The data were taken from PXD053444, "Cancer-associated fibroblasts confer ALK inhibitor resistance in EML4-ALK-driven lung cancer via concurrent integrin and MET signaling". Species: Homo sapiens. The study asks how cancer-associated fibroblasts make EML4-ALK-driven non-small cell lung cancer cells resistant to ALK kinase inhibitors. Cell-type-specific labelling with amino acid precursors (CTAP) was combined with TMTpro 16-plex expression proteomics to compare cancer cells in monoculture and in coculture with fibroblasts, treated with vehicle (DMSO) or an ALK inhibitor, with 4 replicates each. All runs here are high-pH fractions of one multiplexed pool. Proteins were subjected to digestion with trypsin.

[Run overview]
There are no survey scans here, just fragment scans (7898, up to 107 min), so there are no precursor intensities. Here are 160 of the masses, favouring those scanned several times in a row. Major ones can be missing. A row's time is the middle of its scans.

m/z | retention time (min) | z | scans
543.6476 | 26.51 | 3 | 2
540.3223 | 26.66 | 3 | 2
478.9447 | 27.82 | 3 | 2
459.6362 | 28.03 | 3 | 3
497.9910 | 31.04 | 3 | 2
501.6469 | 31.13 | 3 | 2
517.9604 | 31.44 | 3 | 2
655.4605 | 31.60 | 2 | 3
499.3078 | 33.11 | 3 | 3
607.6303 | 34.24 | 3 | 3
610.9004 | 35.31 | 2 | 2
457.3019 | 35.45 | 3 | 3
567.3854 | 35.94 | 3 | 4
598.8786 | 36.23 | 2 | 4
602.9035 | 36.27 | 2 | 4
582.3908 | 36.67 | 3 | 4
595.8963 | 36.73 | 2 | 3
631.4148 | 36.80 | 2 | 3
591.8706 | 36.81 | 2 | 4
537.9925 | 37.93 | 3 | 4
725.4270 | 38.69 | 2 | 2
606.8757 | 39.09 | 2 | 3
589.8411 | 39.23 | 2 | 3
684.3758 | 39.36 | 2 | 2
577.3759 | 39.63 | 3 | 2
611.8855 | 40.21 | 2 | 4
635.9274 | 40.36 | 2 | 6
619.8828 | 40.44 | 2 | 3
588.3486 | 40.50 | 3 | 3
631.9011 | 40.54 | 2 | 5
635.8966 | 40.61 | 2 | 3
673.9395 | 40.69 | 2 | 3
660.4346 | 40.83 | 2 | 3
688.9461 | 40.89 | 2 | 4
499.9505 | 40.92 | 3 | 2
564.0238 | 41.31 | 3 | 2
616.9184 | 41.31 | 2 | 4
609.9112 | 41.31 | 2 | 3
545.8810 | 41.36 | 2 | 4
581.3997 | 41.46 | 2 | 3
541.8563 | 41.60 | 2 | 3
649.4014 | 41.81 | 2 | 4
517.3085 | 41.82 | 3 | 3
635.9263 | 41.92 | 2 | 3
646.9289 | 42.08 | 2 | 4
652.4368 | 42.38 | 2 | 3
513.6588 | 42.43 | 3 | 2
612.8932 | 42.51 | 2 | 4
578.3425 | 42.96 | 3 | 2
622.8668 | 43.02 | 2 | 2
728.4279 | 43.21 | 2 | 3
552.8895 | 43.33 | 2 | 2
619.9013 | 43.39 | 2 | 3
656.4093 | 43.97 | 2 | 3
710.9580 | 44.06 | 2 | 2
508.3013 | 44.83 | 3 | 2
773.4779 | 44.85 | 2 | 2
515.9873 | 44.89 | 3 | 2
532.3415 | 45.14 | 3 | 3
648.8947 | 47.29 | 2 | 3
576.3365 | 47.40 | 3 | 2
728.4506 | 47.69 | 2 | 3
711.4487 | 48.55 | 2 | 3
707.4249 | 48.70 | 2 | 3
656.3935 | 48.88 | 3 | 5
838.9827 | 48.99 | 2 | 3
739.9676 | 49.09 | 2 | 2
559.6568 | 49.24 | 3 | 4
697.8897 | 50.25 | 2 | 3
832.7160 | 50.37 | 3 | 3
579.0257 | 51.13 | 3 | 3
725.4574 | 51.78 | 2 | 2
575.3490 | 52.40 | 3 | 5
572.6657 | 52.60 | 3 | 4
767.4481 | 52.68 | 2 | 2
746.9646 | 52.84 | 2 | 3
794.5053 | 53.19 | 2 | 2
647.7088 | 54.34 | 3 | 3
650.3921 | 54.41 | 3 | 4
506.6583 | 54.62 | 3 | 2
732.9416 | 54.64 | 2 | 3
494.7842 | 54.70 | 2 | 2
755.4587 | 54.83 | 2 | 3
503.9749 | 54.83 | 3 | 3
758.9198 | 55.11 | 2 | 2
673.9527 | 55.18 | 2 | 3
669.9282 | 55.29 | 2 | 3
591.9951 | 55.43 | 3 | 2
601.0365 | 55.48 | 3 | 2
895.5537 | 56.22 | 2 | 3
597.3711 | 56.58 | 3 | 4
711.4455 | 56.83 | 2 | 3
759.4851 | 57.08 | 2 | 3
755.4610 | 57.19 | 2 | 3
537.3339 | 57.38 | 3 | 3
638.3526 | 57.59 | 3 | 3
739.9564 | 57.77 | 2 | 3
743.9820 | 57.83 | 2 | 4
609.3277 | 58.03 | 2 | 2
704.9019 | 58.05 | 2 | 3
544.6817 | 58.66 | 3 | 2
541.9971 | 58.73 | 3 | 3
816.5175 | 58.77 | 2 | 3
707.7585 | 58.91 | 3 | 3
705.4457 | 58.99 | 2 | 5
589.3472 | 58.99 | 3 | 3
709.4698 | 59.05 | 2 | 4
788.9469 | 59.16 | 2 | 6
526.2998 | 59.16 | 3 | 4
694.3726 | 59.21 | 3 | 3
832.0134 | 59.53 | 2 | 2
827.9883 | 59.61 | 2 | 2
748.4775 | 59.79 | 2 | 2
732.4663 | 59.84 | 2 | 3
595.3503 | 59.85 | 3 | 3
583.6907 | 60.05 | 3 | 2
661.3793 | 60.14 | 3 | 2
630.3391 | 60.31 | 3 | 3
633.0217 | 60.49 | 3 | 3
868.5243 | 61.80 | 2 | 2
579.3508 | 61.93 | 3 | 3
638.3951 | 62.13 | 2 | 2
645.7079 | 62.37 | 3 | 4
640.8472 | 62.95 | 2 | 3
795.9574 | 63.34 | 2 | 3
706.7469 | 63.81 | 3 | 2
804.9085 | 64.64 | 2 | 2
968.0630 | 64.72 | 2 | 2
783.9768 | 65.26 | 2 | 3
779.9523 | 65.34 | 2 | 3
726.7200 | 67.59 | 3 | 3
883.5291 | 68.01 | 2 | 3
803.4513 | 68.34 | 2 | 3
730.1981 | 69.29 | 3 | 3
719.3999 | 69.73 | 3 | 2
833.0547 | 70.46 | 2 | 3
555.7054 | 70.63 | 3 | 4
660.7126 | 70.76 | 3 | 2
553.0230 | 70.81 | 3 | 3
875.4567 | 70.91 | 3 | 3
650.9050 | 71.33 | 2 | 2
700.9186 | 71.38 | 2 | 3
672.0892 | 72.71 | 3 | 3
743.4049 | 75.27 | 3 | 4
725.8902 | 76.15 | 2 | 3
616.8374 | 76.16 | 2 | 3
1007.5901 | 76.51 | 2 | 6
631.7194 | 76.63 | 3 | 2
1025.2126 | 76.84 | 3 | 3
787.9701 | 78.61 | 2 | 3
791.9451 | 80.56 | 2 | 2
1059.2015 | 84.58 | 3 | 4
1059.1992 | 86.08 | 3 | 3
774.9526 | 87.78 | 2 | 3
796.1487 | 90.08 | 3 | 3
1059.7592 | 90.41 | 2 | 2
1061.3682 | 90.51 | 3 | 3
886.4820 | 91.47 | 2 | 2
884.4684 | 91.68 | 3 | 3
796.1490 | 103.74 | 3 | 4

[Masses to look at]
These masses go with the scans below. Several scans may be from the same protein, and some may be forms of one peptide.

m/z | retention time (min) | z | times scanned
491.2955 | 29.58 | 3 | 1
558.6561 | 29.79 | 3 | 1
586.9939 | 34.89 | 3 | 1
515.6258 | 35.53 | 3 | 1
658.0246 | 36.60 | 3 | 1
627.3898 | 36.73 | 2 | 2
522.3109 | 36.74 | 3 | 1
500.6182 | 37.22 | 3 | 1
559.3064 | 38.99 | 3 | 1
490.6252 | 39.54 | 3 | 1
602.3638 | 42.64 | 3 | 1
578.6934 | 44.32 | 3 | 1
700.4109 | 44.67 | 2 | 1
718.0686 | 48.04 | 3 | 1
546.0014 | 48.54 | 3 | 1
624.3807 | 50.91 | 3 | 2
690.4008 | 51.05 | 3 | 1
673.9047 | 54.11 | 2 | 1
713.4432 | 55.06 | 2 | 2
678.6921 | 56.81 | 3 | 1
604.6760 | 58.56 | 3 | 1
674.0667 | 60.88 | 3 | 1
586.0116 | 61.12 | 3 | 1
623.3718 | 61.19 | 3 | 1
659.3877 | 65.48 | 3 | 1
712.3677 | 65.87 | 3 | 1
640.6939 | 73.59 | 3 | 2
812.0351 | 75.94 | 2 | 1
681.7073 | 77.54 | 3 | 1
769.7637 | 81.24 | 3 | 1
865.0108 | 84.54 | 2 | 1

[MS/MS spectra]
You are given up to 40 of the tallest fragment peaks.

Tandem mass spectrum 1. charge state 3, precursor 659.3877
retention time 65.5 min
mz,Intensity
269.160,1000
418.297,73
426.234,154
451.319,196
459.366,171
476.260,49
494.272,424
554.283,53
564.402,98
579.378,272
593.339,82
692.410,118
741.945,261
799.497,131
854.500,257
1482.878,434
Sequences that fit:
- (tmtpro)-LLERLPEVEVPQHL, very likely
Source protein: Nucleobindin-1 (NUCB1, Q02818)
Ions assigned: 269.160: y2, 418.297: b1, 476.260: y4-H2O, 494.272: y4, 554.283: internal PEVEV, 593.339: y5, 692.410: b9++, 741.945: b10++, 799.497: b4-NH3, 854.500: b12++, 1482.878: b10

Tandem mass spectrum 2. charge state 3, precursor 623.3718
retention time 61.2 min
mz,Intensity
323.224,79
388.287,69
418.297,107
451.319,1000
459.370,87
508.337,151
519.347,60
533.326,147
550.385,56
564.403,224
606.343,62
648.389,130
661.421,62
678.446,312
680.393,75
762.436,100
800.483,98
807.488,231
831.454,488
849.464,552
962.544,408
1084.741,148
Sequences that fit:
- (tmtpro)-ITENSIVENLK(tmtpro), near certain
Source protein: Unconventional myosin-Ie (MYO1E, Q12965)
Ions assigned: 418.297: b1, 451.319: y1, 519.347: b2, 564.403: y2, 648.389: b3, 661.421: y3-NH3, 678.446: y3, 762.436: b4, 807.488: y4, 831.454: b5-H2O, 849.464: b5, 962.544: b6

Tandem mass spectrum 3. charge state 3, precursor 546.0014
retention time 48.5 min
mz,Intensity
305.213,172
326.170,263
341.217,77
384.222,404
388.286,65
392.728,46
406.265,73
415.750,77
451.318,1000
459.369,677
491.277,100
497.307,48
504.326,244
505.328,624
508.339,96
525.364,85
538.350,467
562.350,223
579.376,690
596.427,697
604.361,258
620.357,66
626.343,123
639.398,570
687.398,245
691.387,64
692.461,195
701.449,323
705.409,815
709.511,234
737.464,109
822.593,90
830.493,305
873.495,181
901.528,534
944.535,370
Sequences that fit:
- (tmtpro)-GEITPAAIQK(tmtpro), near certain
Source protein: Protein SSXT (SS18, Q15532)
Ions assigned: 305.213: cleaved tag, 384.222: internal AAIQ, 451.318: y1, 491.277: b2, 562.350: y2-NH3, 579.376: y2, 604.361: b3, 687.398: b4-H2O, 692.461: y3, 705.409: b4, 873.495: b6, 944.535: b7

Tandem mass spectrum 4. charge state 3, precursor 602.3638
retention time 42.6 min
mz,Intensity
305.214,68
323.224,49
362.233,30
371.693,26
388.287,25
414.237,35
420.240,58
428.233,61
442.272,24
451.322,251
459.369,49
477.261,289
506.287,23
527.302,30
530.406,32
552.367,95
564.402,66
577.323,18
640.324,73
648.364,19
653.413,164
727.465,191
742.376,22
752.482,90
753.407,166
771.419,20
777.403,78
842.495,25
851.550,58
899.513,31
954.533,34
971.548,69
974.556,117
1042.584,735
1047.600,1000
Sequences that fit:
- (tmtpro)-HQDGLVVVTTK(tmtpro), near certain
Source protein: Mucin-5AC (MUC5AC, P98088)
Ions assigned: 305.214: cleaved tag, 371.693: b4++, 428.233: b5++, 442.272: b1, 451.322: y1, 527.302: b7++, 552.367: y2, 653.413: y3, 742.376: b4, 752.482: y4, 851.550: y5, 954.533: b6

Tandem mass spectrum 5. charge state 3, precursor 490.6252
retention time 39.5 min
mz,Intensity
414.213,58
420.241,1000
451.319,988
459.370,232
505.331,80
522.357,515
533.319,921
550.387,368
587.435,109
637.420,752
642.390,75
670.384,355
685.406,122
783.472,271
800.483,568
Sequences that fit:
- (tmtpro)-DIHYSVK(tmtpro), near certain
Source protein: Ribosome maturation protein SBDS (SBDS, Q9Y3A5)
Ions assigned: 414.213: internal IHY, 420.241: b1, 451.319: y1, 505.331: a2, 550.387: y2, 637.420: y3, 642.390: a3, 670.384: b3, 800.483: y4

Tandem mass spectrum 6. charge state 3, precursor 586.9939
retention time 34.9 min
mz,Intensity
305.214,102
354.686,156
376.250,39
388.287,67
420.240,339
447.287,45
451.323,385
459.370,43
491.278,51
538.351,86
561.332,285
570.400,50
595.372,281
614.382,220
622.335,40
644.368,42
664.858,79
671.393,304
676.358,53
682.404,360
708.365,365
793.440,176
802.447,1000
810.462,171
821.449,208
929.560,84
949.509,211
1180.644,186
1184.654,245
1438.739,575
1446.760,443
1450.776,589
Sequences that fit:
- (tmtpro)-AANM(ox)LQQSGSK(tmtpro), near certain
Source protein: ATP-dependent DNA helicase Q1 (RECQL, P46063)
Ions assigned: 305.214: cleaved tag, 376.250: b1, 447.287: b2, 451.323: y1, 538.351: y2, 561.332: b3, 595.372: y3, 644.368: b4-CH4SO, 682.404: y4, 708.365: b4, 793.440: y5-NH3, 810.462: y5, 821.449: b5, 949.509: b6

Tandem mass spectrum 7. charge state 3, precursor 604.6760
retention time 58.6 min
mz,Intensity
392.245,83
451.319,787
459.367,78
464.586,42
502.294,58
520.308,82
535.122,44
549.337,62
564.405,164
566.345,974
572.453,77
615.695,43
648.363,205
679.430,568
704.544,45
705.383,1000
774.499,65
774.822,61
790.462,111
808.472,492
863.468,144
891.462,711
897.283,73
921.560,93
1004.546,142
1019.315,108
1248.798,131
Sequences that fit:
- (tmtpro)-SQQGWLEIDK(tmtpro), near certain
Source protein: Phosphatidate cytidylyltransferase, mitochondrial (TAMM41, Q96BW9)
Ions assigned: 392.245: b1, 451.319: y1, 502.294: b2-H2O, 520.308: b2, 566.345: y2, 648.363: b3, 679.430: y3, 705.383: b4, 790.462: y4-H2O, 808.472: y4, 863.468: a5, 891.462: b5, 921.560: y5, 1004.546: b6

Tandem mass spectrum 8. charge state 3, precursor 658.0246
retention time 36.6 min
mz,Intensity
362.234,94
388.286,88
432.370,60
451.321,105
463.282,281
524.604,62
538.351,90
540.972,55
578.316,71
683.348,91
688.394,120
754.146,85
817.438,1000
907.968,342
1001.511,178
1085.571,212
Sequences that fit:
- (tmtpro)-GTPQEPRC(cam)GFSK(tmtpro), near certain
Source protein: Glutaredoxin-3 (GLRX3, O76003)
Ions assigned: 362.234: b1, 451.321: y1, 463.282: b2, 538.351: y2, 578.316: y7++, 688.394: b4, 817.438: b5

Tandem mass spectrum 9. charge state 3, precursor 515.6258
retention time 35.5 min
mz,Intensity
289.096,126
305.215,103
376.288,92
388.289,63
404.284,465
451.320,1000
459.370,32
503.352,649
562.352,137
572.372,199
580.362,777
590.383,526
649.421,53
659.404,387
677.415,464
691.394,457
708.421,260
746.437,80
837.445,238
Sequences that fit:
- (tmtpro)-VVSSC(cam)QEK(tmtpro), near certain
Source protein: Cation-independent mannose-6-phosphate receptor (IGF2R, P11717)
Ions assigned: 289.096: internal C(cam)Q, 305.215: cleaved tag, 376.288: a1, 404.284: b1, 451.320: y1, 503.352: b2, 562.352: y2-H2O, 572.372: b3-H2O, 580.362: y2, 590.383: b3, 649.421: a4, 659.404: b4-H2O, 677.415: b4, 691.394: y3-NH3, 708.421: y3, 837.445: b5

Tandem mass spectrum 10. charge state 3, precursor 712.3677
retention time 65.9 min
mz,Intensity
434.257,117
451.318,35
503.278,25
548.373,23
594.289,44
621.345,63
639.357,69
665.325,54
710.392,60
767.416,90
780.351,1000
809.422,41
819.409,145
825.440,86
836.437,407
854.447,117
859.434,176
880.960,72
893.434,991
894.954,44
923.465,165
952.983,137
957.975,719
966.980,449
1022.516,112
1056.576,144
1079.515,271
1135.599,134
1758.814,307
Sequences that fit:
- (tmtpro)-EC(cam)ADLWPRIASNAGSIA, near certain
Source protein: Large ribosomal subunit protein uL14 (RPL23, P62829)
Ions assigned: 434.257: b1, 594.289: b2, 639.357: internal PRIASN, 665.325: b3, 780.351: b4, 859.434: b12++, 893.434: b5, 894.954: b13++, 923.465: b14++, 957.975: b15-H2O++, 966.980: b15++, 1056.576: y11, 1079.515: b6

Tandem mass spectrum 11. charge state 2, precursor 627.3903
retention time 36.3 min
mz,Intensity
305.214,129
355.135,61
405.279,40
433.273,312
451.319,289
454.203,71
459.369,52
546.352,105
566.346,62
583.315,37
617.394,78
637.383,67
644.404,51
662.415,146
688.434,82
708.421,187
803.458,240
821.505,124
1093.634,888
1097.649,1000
Sequences that fit:
- (tmtpro)-AGLAADK(tmtpro), near certain
Source protein: Cytoskeleton-associated protein 5 (CKAP5, Q14008) (or a close relative)
Ions assigned: 305.214: cleaved tag, 405.279: a2, 433.273: b2, 451.319: y1, 546.352: b3, 566.346: y2, 617.394: b4, 637.383: y3, 688.434: b5, 708.421: y4, 803.458: b6, 821.505: y5

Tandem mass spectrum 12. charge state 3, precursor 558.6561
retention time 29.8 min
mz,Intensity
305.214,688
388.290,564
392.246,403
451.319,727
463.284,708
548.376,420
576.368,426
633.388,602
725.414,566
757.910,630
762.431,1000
Sequences that fit:
- (tmtpro)-SAIGEGM(ox)TRK(tmtpro), near certain
Source protein: V-type proton ATPase subunit B, brain isoform (ATP6V1B2, P21281) (or a close relative)
Ions assigned: 305.214: cleaved tag, 392.246: b1, 451.319: y1, 463.284: b2, 548.376: a3, 576.368: b3, 633.388: b4, 762.431: b5

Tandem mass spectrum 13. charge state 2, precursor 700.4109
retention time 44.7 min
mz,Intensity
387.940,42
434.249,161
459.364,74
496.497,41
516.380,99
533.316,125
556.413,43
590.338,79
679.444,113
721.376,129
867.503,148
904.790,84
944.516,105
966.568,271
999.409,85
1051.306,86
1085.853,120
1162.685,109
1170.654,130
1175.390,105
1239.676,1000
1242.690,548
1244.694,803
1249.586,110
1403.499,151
Sequences that fit:
- (tmtpro)-EVGMDLK(tmtpro), very likely
Source protein: Hydroxyacid-oxoacid transhydrogenase, mitochondrial (ADHFE1, Q8IWW8)
Ions assigned: 434.249: b1, 533.316: b2, 590.338: b3, 721.376: b4, 966.568: y6

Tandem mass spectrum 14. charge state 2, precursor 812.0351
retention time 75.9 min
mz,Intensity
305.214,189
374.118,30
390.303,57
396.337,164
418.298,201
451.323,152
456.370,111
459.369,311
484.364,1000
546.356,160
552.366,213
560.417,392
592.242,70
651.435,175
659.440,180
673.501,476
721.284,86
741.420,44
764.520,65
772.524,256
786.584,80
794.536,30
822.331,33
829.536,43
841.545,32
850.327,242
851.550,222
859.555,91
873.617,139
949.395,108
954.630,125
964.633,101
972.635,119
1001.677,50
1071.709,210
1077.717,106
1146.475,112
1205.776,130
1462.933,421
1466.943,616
Sequences that fit:
- (tmtpro)-LQLLSLVTK(tmtpro), near certain
Source protein: Gasdermin-E (GSDME, O60443)
Ions assigned: 305.214: cleaved tag, 390.303: a1, 418.298: b1, 451.323: y1, 546.356: b2, 552.366: y2, 651.435: y3, 659.440: b3, 764.520: y4, 772.524: b4, 841.545: b5-H2O, 851.550: y5, 859.555: b5, 954.630: b6-H2O, 964.633: y6, 972.635: b6, 1071.709: b7, 1077.717: y7, 1205.776: y8

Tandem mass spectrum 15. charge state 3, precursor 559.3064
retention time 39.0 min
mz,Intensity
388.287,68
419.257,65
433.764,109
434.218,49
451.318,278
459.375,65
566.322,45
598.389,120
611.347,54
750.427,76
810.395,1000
Sequences that fit:
- (tmtpro)-NFEDVRC(cam)K(tmtpro), near certain
Source protein: Transmembrane protein 9B (TMEM9B, Q9NQ34)
Ions assigned: 419.257: b1, 433.764: y4++, 451.318: y1, 566.322: b2, 611.347: y2, 750.427: y3-NH3, 810.395: b4

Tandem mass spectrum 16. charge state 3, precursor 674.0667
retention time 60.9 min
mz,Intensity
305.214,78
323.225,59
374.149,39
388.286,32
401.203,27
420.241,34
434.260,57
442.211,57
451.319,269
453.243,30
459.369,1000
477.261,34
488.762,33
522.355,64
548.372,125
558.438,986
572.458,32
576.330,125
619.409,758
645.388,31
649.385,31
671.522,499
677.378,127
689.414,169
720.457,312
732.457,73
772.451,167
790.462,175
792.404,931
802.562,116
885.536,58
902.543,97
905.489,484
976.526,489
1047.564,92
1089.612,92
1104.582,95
Sequences that fit: no confident match

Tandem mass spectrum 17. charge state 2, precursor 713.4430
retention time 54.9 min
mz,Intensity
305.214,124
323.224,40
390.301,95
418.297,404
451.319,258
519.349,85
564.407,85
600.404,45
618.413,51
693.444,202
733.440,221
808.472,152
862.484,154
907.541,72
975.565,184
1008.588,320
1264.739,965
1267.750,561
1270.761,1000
Sequences that fit:
- (tmtpro)-ITVDELK(tmtpro), very likely
Source protein: Peptidyl-prolyl cis-trans isomerase FKBP10 (FKBP10, Q96AY3) (or a close relative)
Ions assigned: 305.214: cleaved tag, 390.301: a1, 418.297: b1, 451.319: y1, 519.349: b2, 564.407: y2, 600.404: b3-H2O, 618.413: b3, 693.444: y3, 733.440: b4, 808.472: y4, 862.484: b5, 907.541: y5, 975.565: b6, 1008.588: y6

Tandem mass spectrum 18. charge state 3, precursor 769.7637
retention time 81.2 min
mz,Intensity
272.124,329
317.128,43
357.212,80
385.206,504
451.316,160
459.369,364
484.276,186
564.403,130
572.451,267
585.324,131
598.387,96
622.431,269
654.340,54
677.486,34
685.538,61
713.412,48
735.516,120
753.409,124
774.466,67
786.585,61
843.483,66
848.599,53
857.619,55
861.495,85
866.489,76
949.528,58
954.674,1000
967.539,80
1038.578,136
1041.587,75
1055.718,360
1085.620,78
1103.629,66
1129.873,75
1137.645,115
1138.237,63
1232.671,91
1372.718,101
Sequences that fit:
- (tmtpro)-EGYVLTAVEGTIGDFK(tmtpro), near certain
Source protein: BOS complex subunit NOMO1 (NOMO1, Q15155) (or a close relative)
Ions assigned: 357.212: y3++, 451.316: y1, 484.276: y6-NH3++, 598.387: y2, 654.340: b3, 713.412: y3, 753.409: b4, 866.489: b5, 949.528: b6-H2O, 967.539: b6, 1038.578: b7, 1041.587: y7, 1137.645: b8

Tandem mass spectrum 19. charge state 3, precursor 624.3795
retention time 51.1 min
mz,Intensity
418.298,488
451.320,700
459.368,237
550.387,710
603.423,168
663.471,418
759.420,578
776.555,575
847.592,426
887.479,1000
Sequences that fit:
- (tmtpro)-IPEDQHALLVK(tmtpro), near certain
Source protein: E3 UFM1-protein ligase 1 (UFL1, O94874)
Ions assigned: 418.298: b1, 451.320: y1, 550.387: y2, 663.471: y3, 759.420: b4, 776.555: y4, 847.592: y5, 887.479: b5

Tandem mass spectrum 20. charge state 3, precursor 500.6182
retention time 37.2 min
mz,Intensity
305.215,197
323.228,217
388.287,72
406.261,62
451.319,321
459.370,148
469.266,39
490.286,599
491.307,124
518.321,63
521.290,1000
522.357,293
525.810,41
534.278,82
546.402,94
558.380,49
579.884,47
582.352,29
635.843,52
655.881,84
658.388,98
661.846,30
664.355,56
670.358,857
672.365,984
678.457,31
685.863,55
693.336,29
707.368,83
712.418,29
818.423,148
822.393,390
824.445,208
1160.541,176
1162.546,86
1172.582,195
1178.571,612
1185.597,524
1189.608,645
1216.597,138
Sequences that fit:
- (tmtpro)-TDWDRAK(tmtpro), near certain
Source protein: Procollagen galactosyltransferase 1 (COLGALT1, Q8NBJ5)
Ions assigned: 305.215: cleaved tag, 406.261: b1, 451.319: y1, 490.286: y5++, 521.290: b2, 522.357: y2, 678.457: y3, 707.368: b3, 822.393: b4

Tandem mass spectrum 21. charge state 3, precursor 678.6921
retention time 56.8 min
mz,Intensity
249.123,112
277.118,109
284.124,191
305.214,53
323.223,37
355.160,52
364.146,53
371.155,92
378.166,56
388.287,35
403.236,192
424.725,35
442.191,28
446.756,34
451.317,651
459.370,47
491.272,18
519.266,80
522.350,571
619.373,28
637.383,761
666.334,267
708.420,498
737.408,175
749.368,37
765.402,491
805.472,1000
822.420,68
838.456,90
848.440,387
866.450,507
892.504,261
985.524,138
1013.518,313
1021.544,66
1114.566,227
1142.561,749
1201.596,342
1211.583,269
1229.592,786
Sequences that fit:
- SRGFAFVTFESPADAK(tmtpro), near certain
Source protein: RNA-binding motif protein, X chromosome (RBMX, P38159) (or a close relative)
Ions assigned: 249.123: internal TF, 277.118: internal FE, 284.124: internal PAD, 305.214: cleaved tag, 355.160: internal PADA, 371.155: internal SPAD, 378.166: internal TFE, 403.236: y5++, 424.725: b8-H2O++, 446.756: y6++, 451.317: y1, 491.272: a5, 519.266: b5, 522.350: y2, 619.373: y3-H2O, 637.383: y3, 666.334: b6, 708.420: y4, 737.408: a7, 765.402: b7, 805.472: y5, 838.456: a8, 848.440: b8-H2O, 866.450: b8, 892.504: y6, 985.524: a9, 1013.518: b9, 1021.544: y7, 1114.566: a10, 1142.561: b10, 1201.596: a11, 1211.583: b11-H2O, 1229.592: b11

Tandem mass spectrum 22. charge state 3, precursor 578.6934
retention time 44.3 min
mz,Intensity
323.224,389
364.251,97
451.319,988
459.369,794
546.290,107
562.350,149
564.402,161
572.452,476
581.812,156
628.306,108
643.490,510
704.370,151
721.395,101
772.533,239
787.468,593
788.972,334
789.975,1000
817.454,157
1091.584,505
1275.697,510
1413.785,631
Sequences that fit: not identified

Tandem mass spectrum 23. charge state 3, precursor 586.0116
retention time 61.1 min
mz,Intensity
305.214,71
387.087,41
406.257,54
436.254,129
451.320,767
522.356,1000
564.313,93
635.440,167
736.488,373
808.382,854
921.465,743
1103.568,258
Sequences that fit:
- (tmtpro)-MQEDLVTLAK(tmtpro), near certain
Source protein: Voltage-dependent calcium channel subunit alpha-2/delta-1 (CACNA2D1, P54289)
Ions assigned: 305.214: cleaved tag, 436.254: b1, 451.320: y1, 522.356: y2, 564.313: b2, 635.440: y3, 736.488: y4, 808.382: b4, 921.465: b5, 1103.568: b7-H2O

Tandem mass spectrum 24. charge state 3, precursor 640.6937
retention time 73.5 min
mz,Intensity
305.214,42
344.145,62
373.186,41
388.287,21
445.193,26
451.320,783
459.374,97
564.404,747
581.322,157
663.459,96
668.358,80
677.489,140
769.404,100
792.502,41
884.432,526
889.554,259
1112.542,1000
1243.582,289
Sequences that fit:
- (tmtpro)-FESTDLDMLIK(tmtpro), near certain
Source protein: Nucleobindin-2 (NUCB2, P80303)
Ions assigned: 305.214: cleaved tag, 344.145: internal DLD, 445.193: internal TDLD, 451.320: y1, 564.404: y2, 581.322: b2, 668.358: b3, 677.489: y3, 769.404: b4, 884.432: b5, 1112.542: b7, 1243.582: b8

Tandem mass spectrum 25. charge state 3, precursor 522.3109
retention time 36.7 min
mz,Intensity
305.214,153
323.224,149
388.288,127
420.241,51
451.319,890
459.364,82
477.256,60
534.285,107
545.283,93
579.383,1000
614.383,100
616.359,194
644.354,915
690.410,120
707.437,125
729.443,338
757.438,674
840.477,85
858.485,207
Sequences that fit:
- MRVTGVITQGAK(tmtpro), near certain
Source protein: EGF-like repeat and discoidin I-like domain-containing protein 3 (EDIL3, O43854)
Ions assigned: 305.214: cleaved tag, 451.319: y1, 545.283: b5, 579.383: y3, 616.359: a6, 644.354: b6, 690.410: y4-NH3, 707.437: y4, 729.443: a7, 757.438: b7, 840.477: b8-H2O, 858.485: b8

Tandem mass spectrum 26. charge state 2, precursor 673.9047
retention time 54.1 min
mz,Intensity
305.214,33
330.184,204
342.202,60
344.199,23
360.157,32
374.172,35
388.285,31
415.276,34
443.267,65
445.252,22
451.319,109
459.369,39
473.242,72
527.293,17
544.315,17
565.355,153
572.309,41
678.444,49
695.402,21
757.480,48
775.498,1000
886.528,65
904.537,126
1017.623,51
Sequences that fit:
- MVVLEPLNK(tmtpro), near certain
Source protein: Transient receptor potential cation channel subfamily V member 2 (TRPV2, Q9Y5S1)
Ions assigned: 305.214: cleaved tag, 330.184: b3, 342.202: internal VLE, 443.267: b4, 451.319: y1, 544.315: a5, 565.355: y2, 572.309: b5, 678.444: y3, 775.498: y4, 886.528: y5-H2O, 904.537: y5, 1017.623: y6

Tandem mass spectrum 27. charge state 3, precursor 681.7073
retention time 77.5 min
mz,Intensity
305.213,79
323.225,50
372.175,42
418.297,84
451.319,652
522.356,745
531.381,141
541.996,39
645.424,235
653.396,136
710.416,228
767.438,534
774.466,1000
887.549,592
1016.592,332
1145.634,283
Sequences that fit:
- (tmtpro)-LINEIEEMGGMAK(tmtpro), near certain
Source protein: Methylmalonyl-CoA mutase, mitochondrial (MMUT, P22033)
Ions assigned: 305.213: cleaved tag, 372.175: internal EIE, 418.297: b1, 451.319: y1, 522.356: y2, 531.381: b2, 645.424: b3, 653.396: y3, 710.416: y4, 767.438: y5, 774.466: b4, 887.549: b5, 1016.592: b6, 1145.634: b7

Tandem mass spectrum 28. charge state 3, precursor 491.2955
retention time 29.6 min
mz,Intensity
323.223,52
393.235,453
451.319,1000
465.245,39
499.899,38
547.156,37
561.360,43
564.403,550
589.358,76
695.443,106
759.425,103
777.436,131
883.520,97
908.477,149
Sequences that fit:
- (tmtpro)-ETIEMLK(tmtpro), very likely
Source protein: Neuron navigator 3 (NAV3, Q8IVL0)
Ions assigned: 451.319: y1, 564.403: y2, 695.443: y3, 759.425: b4-H2O, 777.436: b4, 908.477: b5

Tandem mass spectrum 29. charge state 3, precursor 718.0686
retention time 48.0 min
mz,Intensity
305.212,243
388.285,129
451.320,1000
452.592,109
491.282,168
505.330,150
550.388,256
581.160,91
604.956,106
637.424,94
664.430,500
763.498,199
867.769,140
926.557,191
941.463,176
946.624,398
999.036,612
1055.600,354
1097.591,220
Sequences that fit:
- (tmtpro)-TVASRYDEYVNVK(tmtpro), near certain
Source protein: Programmed cell death 6-interacting protein (PDCD6IP, Q8WUM4)
Ions assigned: 305.212: cleaved tag, 451.320: y1, 505.330: b2, 550.388: y2, 664.430: y3, 763.498: y4, 926.557: y5, 1055.600: y6, 1097.591: b7

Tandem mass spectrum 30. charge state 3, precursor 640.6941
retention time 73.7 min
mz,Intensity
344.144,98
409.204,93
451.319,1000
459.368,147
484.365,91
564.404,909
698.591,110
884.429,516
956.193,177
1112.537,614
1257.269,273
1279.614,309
The same precursor as scan 24 and at about the same time. Recurring here: that scan's b5, b7, y1 and y2.
Sequences that fit:
- (tmtpro)-FESTDLDMLIK(tmtpro), very likely
Source protein: Nucleobindin-2 (NUCB2, P80303)
Ions assigned: 344.144: internal DLD, 451.319: y1, 564.404: y2, 884.429: b5, 1112.537: b7

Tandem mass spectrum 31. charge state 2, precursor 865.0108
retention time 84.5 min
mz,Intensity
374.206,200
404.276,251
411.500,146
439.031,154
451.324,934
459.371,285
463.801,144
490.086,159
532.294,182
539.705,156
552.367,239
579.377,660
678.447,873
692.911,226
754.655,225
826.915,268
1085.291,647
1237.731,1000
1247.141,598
Sequences that fit: none found

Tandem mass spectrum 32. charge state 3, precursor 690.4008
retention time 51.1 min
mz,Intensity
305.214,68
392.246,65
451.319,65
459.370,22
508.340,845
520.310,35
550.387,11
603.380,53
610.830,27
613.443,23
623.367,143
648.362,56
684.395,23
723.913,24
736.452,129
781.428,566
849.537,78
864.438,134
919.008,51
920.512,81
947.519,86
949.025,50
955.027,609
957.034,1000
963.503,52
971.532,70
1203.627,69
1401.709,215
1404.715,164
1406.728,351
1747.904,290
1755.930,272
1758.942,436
Sequences that fit:
- (tmtpro)-SQQSEVTRILDGK(tmtpro), near certain
Source protein: SH3 domain-binding glutamic acid-rich-like protein 3 (SH3BGRL3, Q9H299)
Ions assigned: 305.214: cleaved tag, 392.246: b1, 451.319: y1, 508.340: y2, 520.310: b2, 603.380: y8++, 610.830: b8++, 623.367: y3, 648.362: b3, 684.395: parent-H2O+++, 723.913: b10++, 736.452: y4, 781.428: b11++, 849.537: y5, 864.438: b5, 963.503: b6, 1203.627: b8-NH3

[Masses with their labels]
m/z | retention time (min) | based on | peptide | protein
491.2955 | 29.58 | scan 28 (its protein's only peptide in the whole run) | (tmtpro)-ETIEMLK(tmtpro) | NAV3 (rests on one peptide)
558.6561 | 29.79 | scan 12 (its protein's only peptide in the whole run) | (tmtpro)-SAIGEGM(ox)TRK(tmtpro) | ATP6V1B2 (or a close relative) (rests on one peptide)
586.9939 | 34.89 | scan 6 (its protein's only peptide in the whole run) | (tmtpro)-AANM(ox)LQQSGSK(tmtpro) | RECQL (rests on one peptide)
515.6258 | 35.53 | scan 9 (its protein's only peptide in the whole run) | (tmtpro)-VVSSC(cam)QEK(tmtpro) | IGF2R (rests on one peptide)
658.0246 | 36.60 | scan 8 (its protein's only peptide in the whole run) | (tmtpro)-GTPQEPRC(cam)GFSK(tmtpro) | GLRX3 (rests on one peptide)
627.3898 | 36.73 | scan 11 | (tmtpro)-AGLAADK(tmtpro) | CKAP5 (or a close relative)
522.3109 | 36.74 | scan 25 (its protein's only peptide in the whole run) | MRVTGVITQGAK(tmtpro) | EDIL3 (rests on one peptide)
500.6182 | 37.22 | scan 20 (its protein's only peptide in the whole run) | (tmtpro)-TDWDRAK(tmtpro) | COLGALT1 (rests on one peptide)
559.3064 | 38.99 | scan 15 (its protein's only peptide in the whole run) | (tmtpro)-NFEDVRC(cam)K(tmtpro) | TMEM9B (rests on one peptide)
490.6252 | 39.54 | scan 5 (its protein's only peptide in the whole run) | (tmtpro)-DIHYSVK(tmtpro) | SBDS (rests on one peptide)
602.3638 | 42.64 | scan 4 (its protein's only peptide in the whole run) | (tmtpro)-HQDGLVVVTTK(tmtpro) | MUC5AC (rests on one peptide)
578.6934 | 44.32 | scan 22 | unknown | -
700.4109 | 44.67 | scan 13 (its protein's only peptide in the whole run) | (tmtpro)-EVGMDLK(tmtpro) | ADHFE1 (rests on one peptide)
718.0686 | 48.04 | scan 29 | (tmtpro)-TVASRYDEYVNVK(tmtpro) | PDCD6IP
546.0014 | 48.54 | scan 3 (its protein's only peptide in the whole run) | (tmtpro)-GEITPAAIQK(tmtpro) | SS18 (rests on one peptide)
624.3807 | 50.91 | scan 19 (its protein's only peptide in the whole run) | (tmtpro)-IPEDQHALLVK(tmtpro) | UFL1 (rests on one peptide)
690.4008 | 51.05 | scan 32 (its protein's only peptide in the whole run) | (tmtpro)-SQQSEVTRILDGK(tmtpro) | SH3BGRL3 (rests on one peptide)
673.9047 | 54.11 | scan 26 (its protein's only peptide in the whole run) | MVVLEPLNK(tmtpro) | TRPV2 (rests on one peptide)
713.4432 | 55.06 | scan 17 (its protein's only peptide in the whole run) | (tmtpro)-ITVDELK(tmtpro) | FKBP10 (or a close relative) (rests on one peptide)
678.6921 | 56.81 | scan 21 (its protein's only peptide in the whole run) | SRGFAFVTFESPADAK(tmtpro) | RBMX (or a close relative) (rests on one peptide)
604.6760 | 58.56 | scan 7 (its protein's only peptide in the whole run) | (tmtpro)-SQQGWLEIDK(tmtpro) | TAMM41 (rests on one peptide)
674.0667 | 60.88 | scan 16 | unknown | -
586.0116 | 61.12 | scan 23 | (tmtpro)-MQEDLVTLAK(tmtpro) | CACNA2D1
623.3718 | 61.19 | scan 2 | (tmtpro)-ITENSIVENLK(tmtpro) | MYO1E
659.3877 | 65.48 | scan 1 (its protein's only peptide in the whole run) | (tmtpro)-LLERLPEVEVPQHL | NUCB1 (rests on one peptide)
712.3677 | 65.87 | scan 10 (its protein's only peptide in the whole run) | (tmtpro)-EC(cam)ADLWPRIASNAGSIA | RPL23 (rests on one peptide)
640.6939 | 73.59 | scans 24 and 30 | (tmtpro)-FESTDLDMLIK(tmtpro) | NUCB2
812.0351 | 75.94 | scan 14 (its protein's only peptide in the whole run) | (tmtpro)-LQLLSLVTK(tmtpro) | GSDME (rests on one peptide)
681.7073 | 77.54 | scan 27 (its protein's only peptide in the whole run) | (tmtpro)-LINEIEEMGGMAK(tmtpro) | MMUT (rests on one peptide)
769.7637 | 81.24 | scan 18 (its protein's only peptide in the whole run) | (tmtpro)-EGYVLTAVEGTIGDFK(tmtpro) | NOMO1 (or a close relative) (rests on one peptide)
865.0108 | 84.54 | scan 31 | unknown | -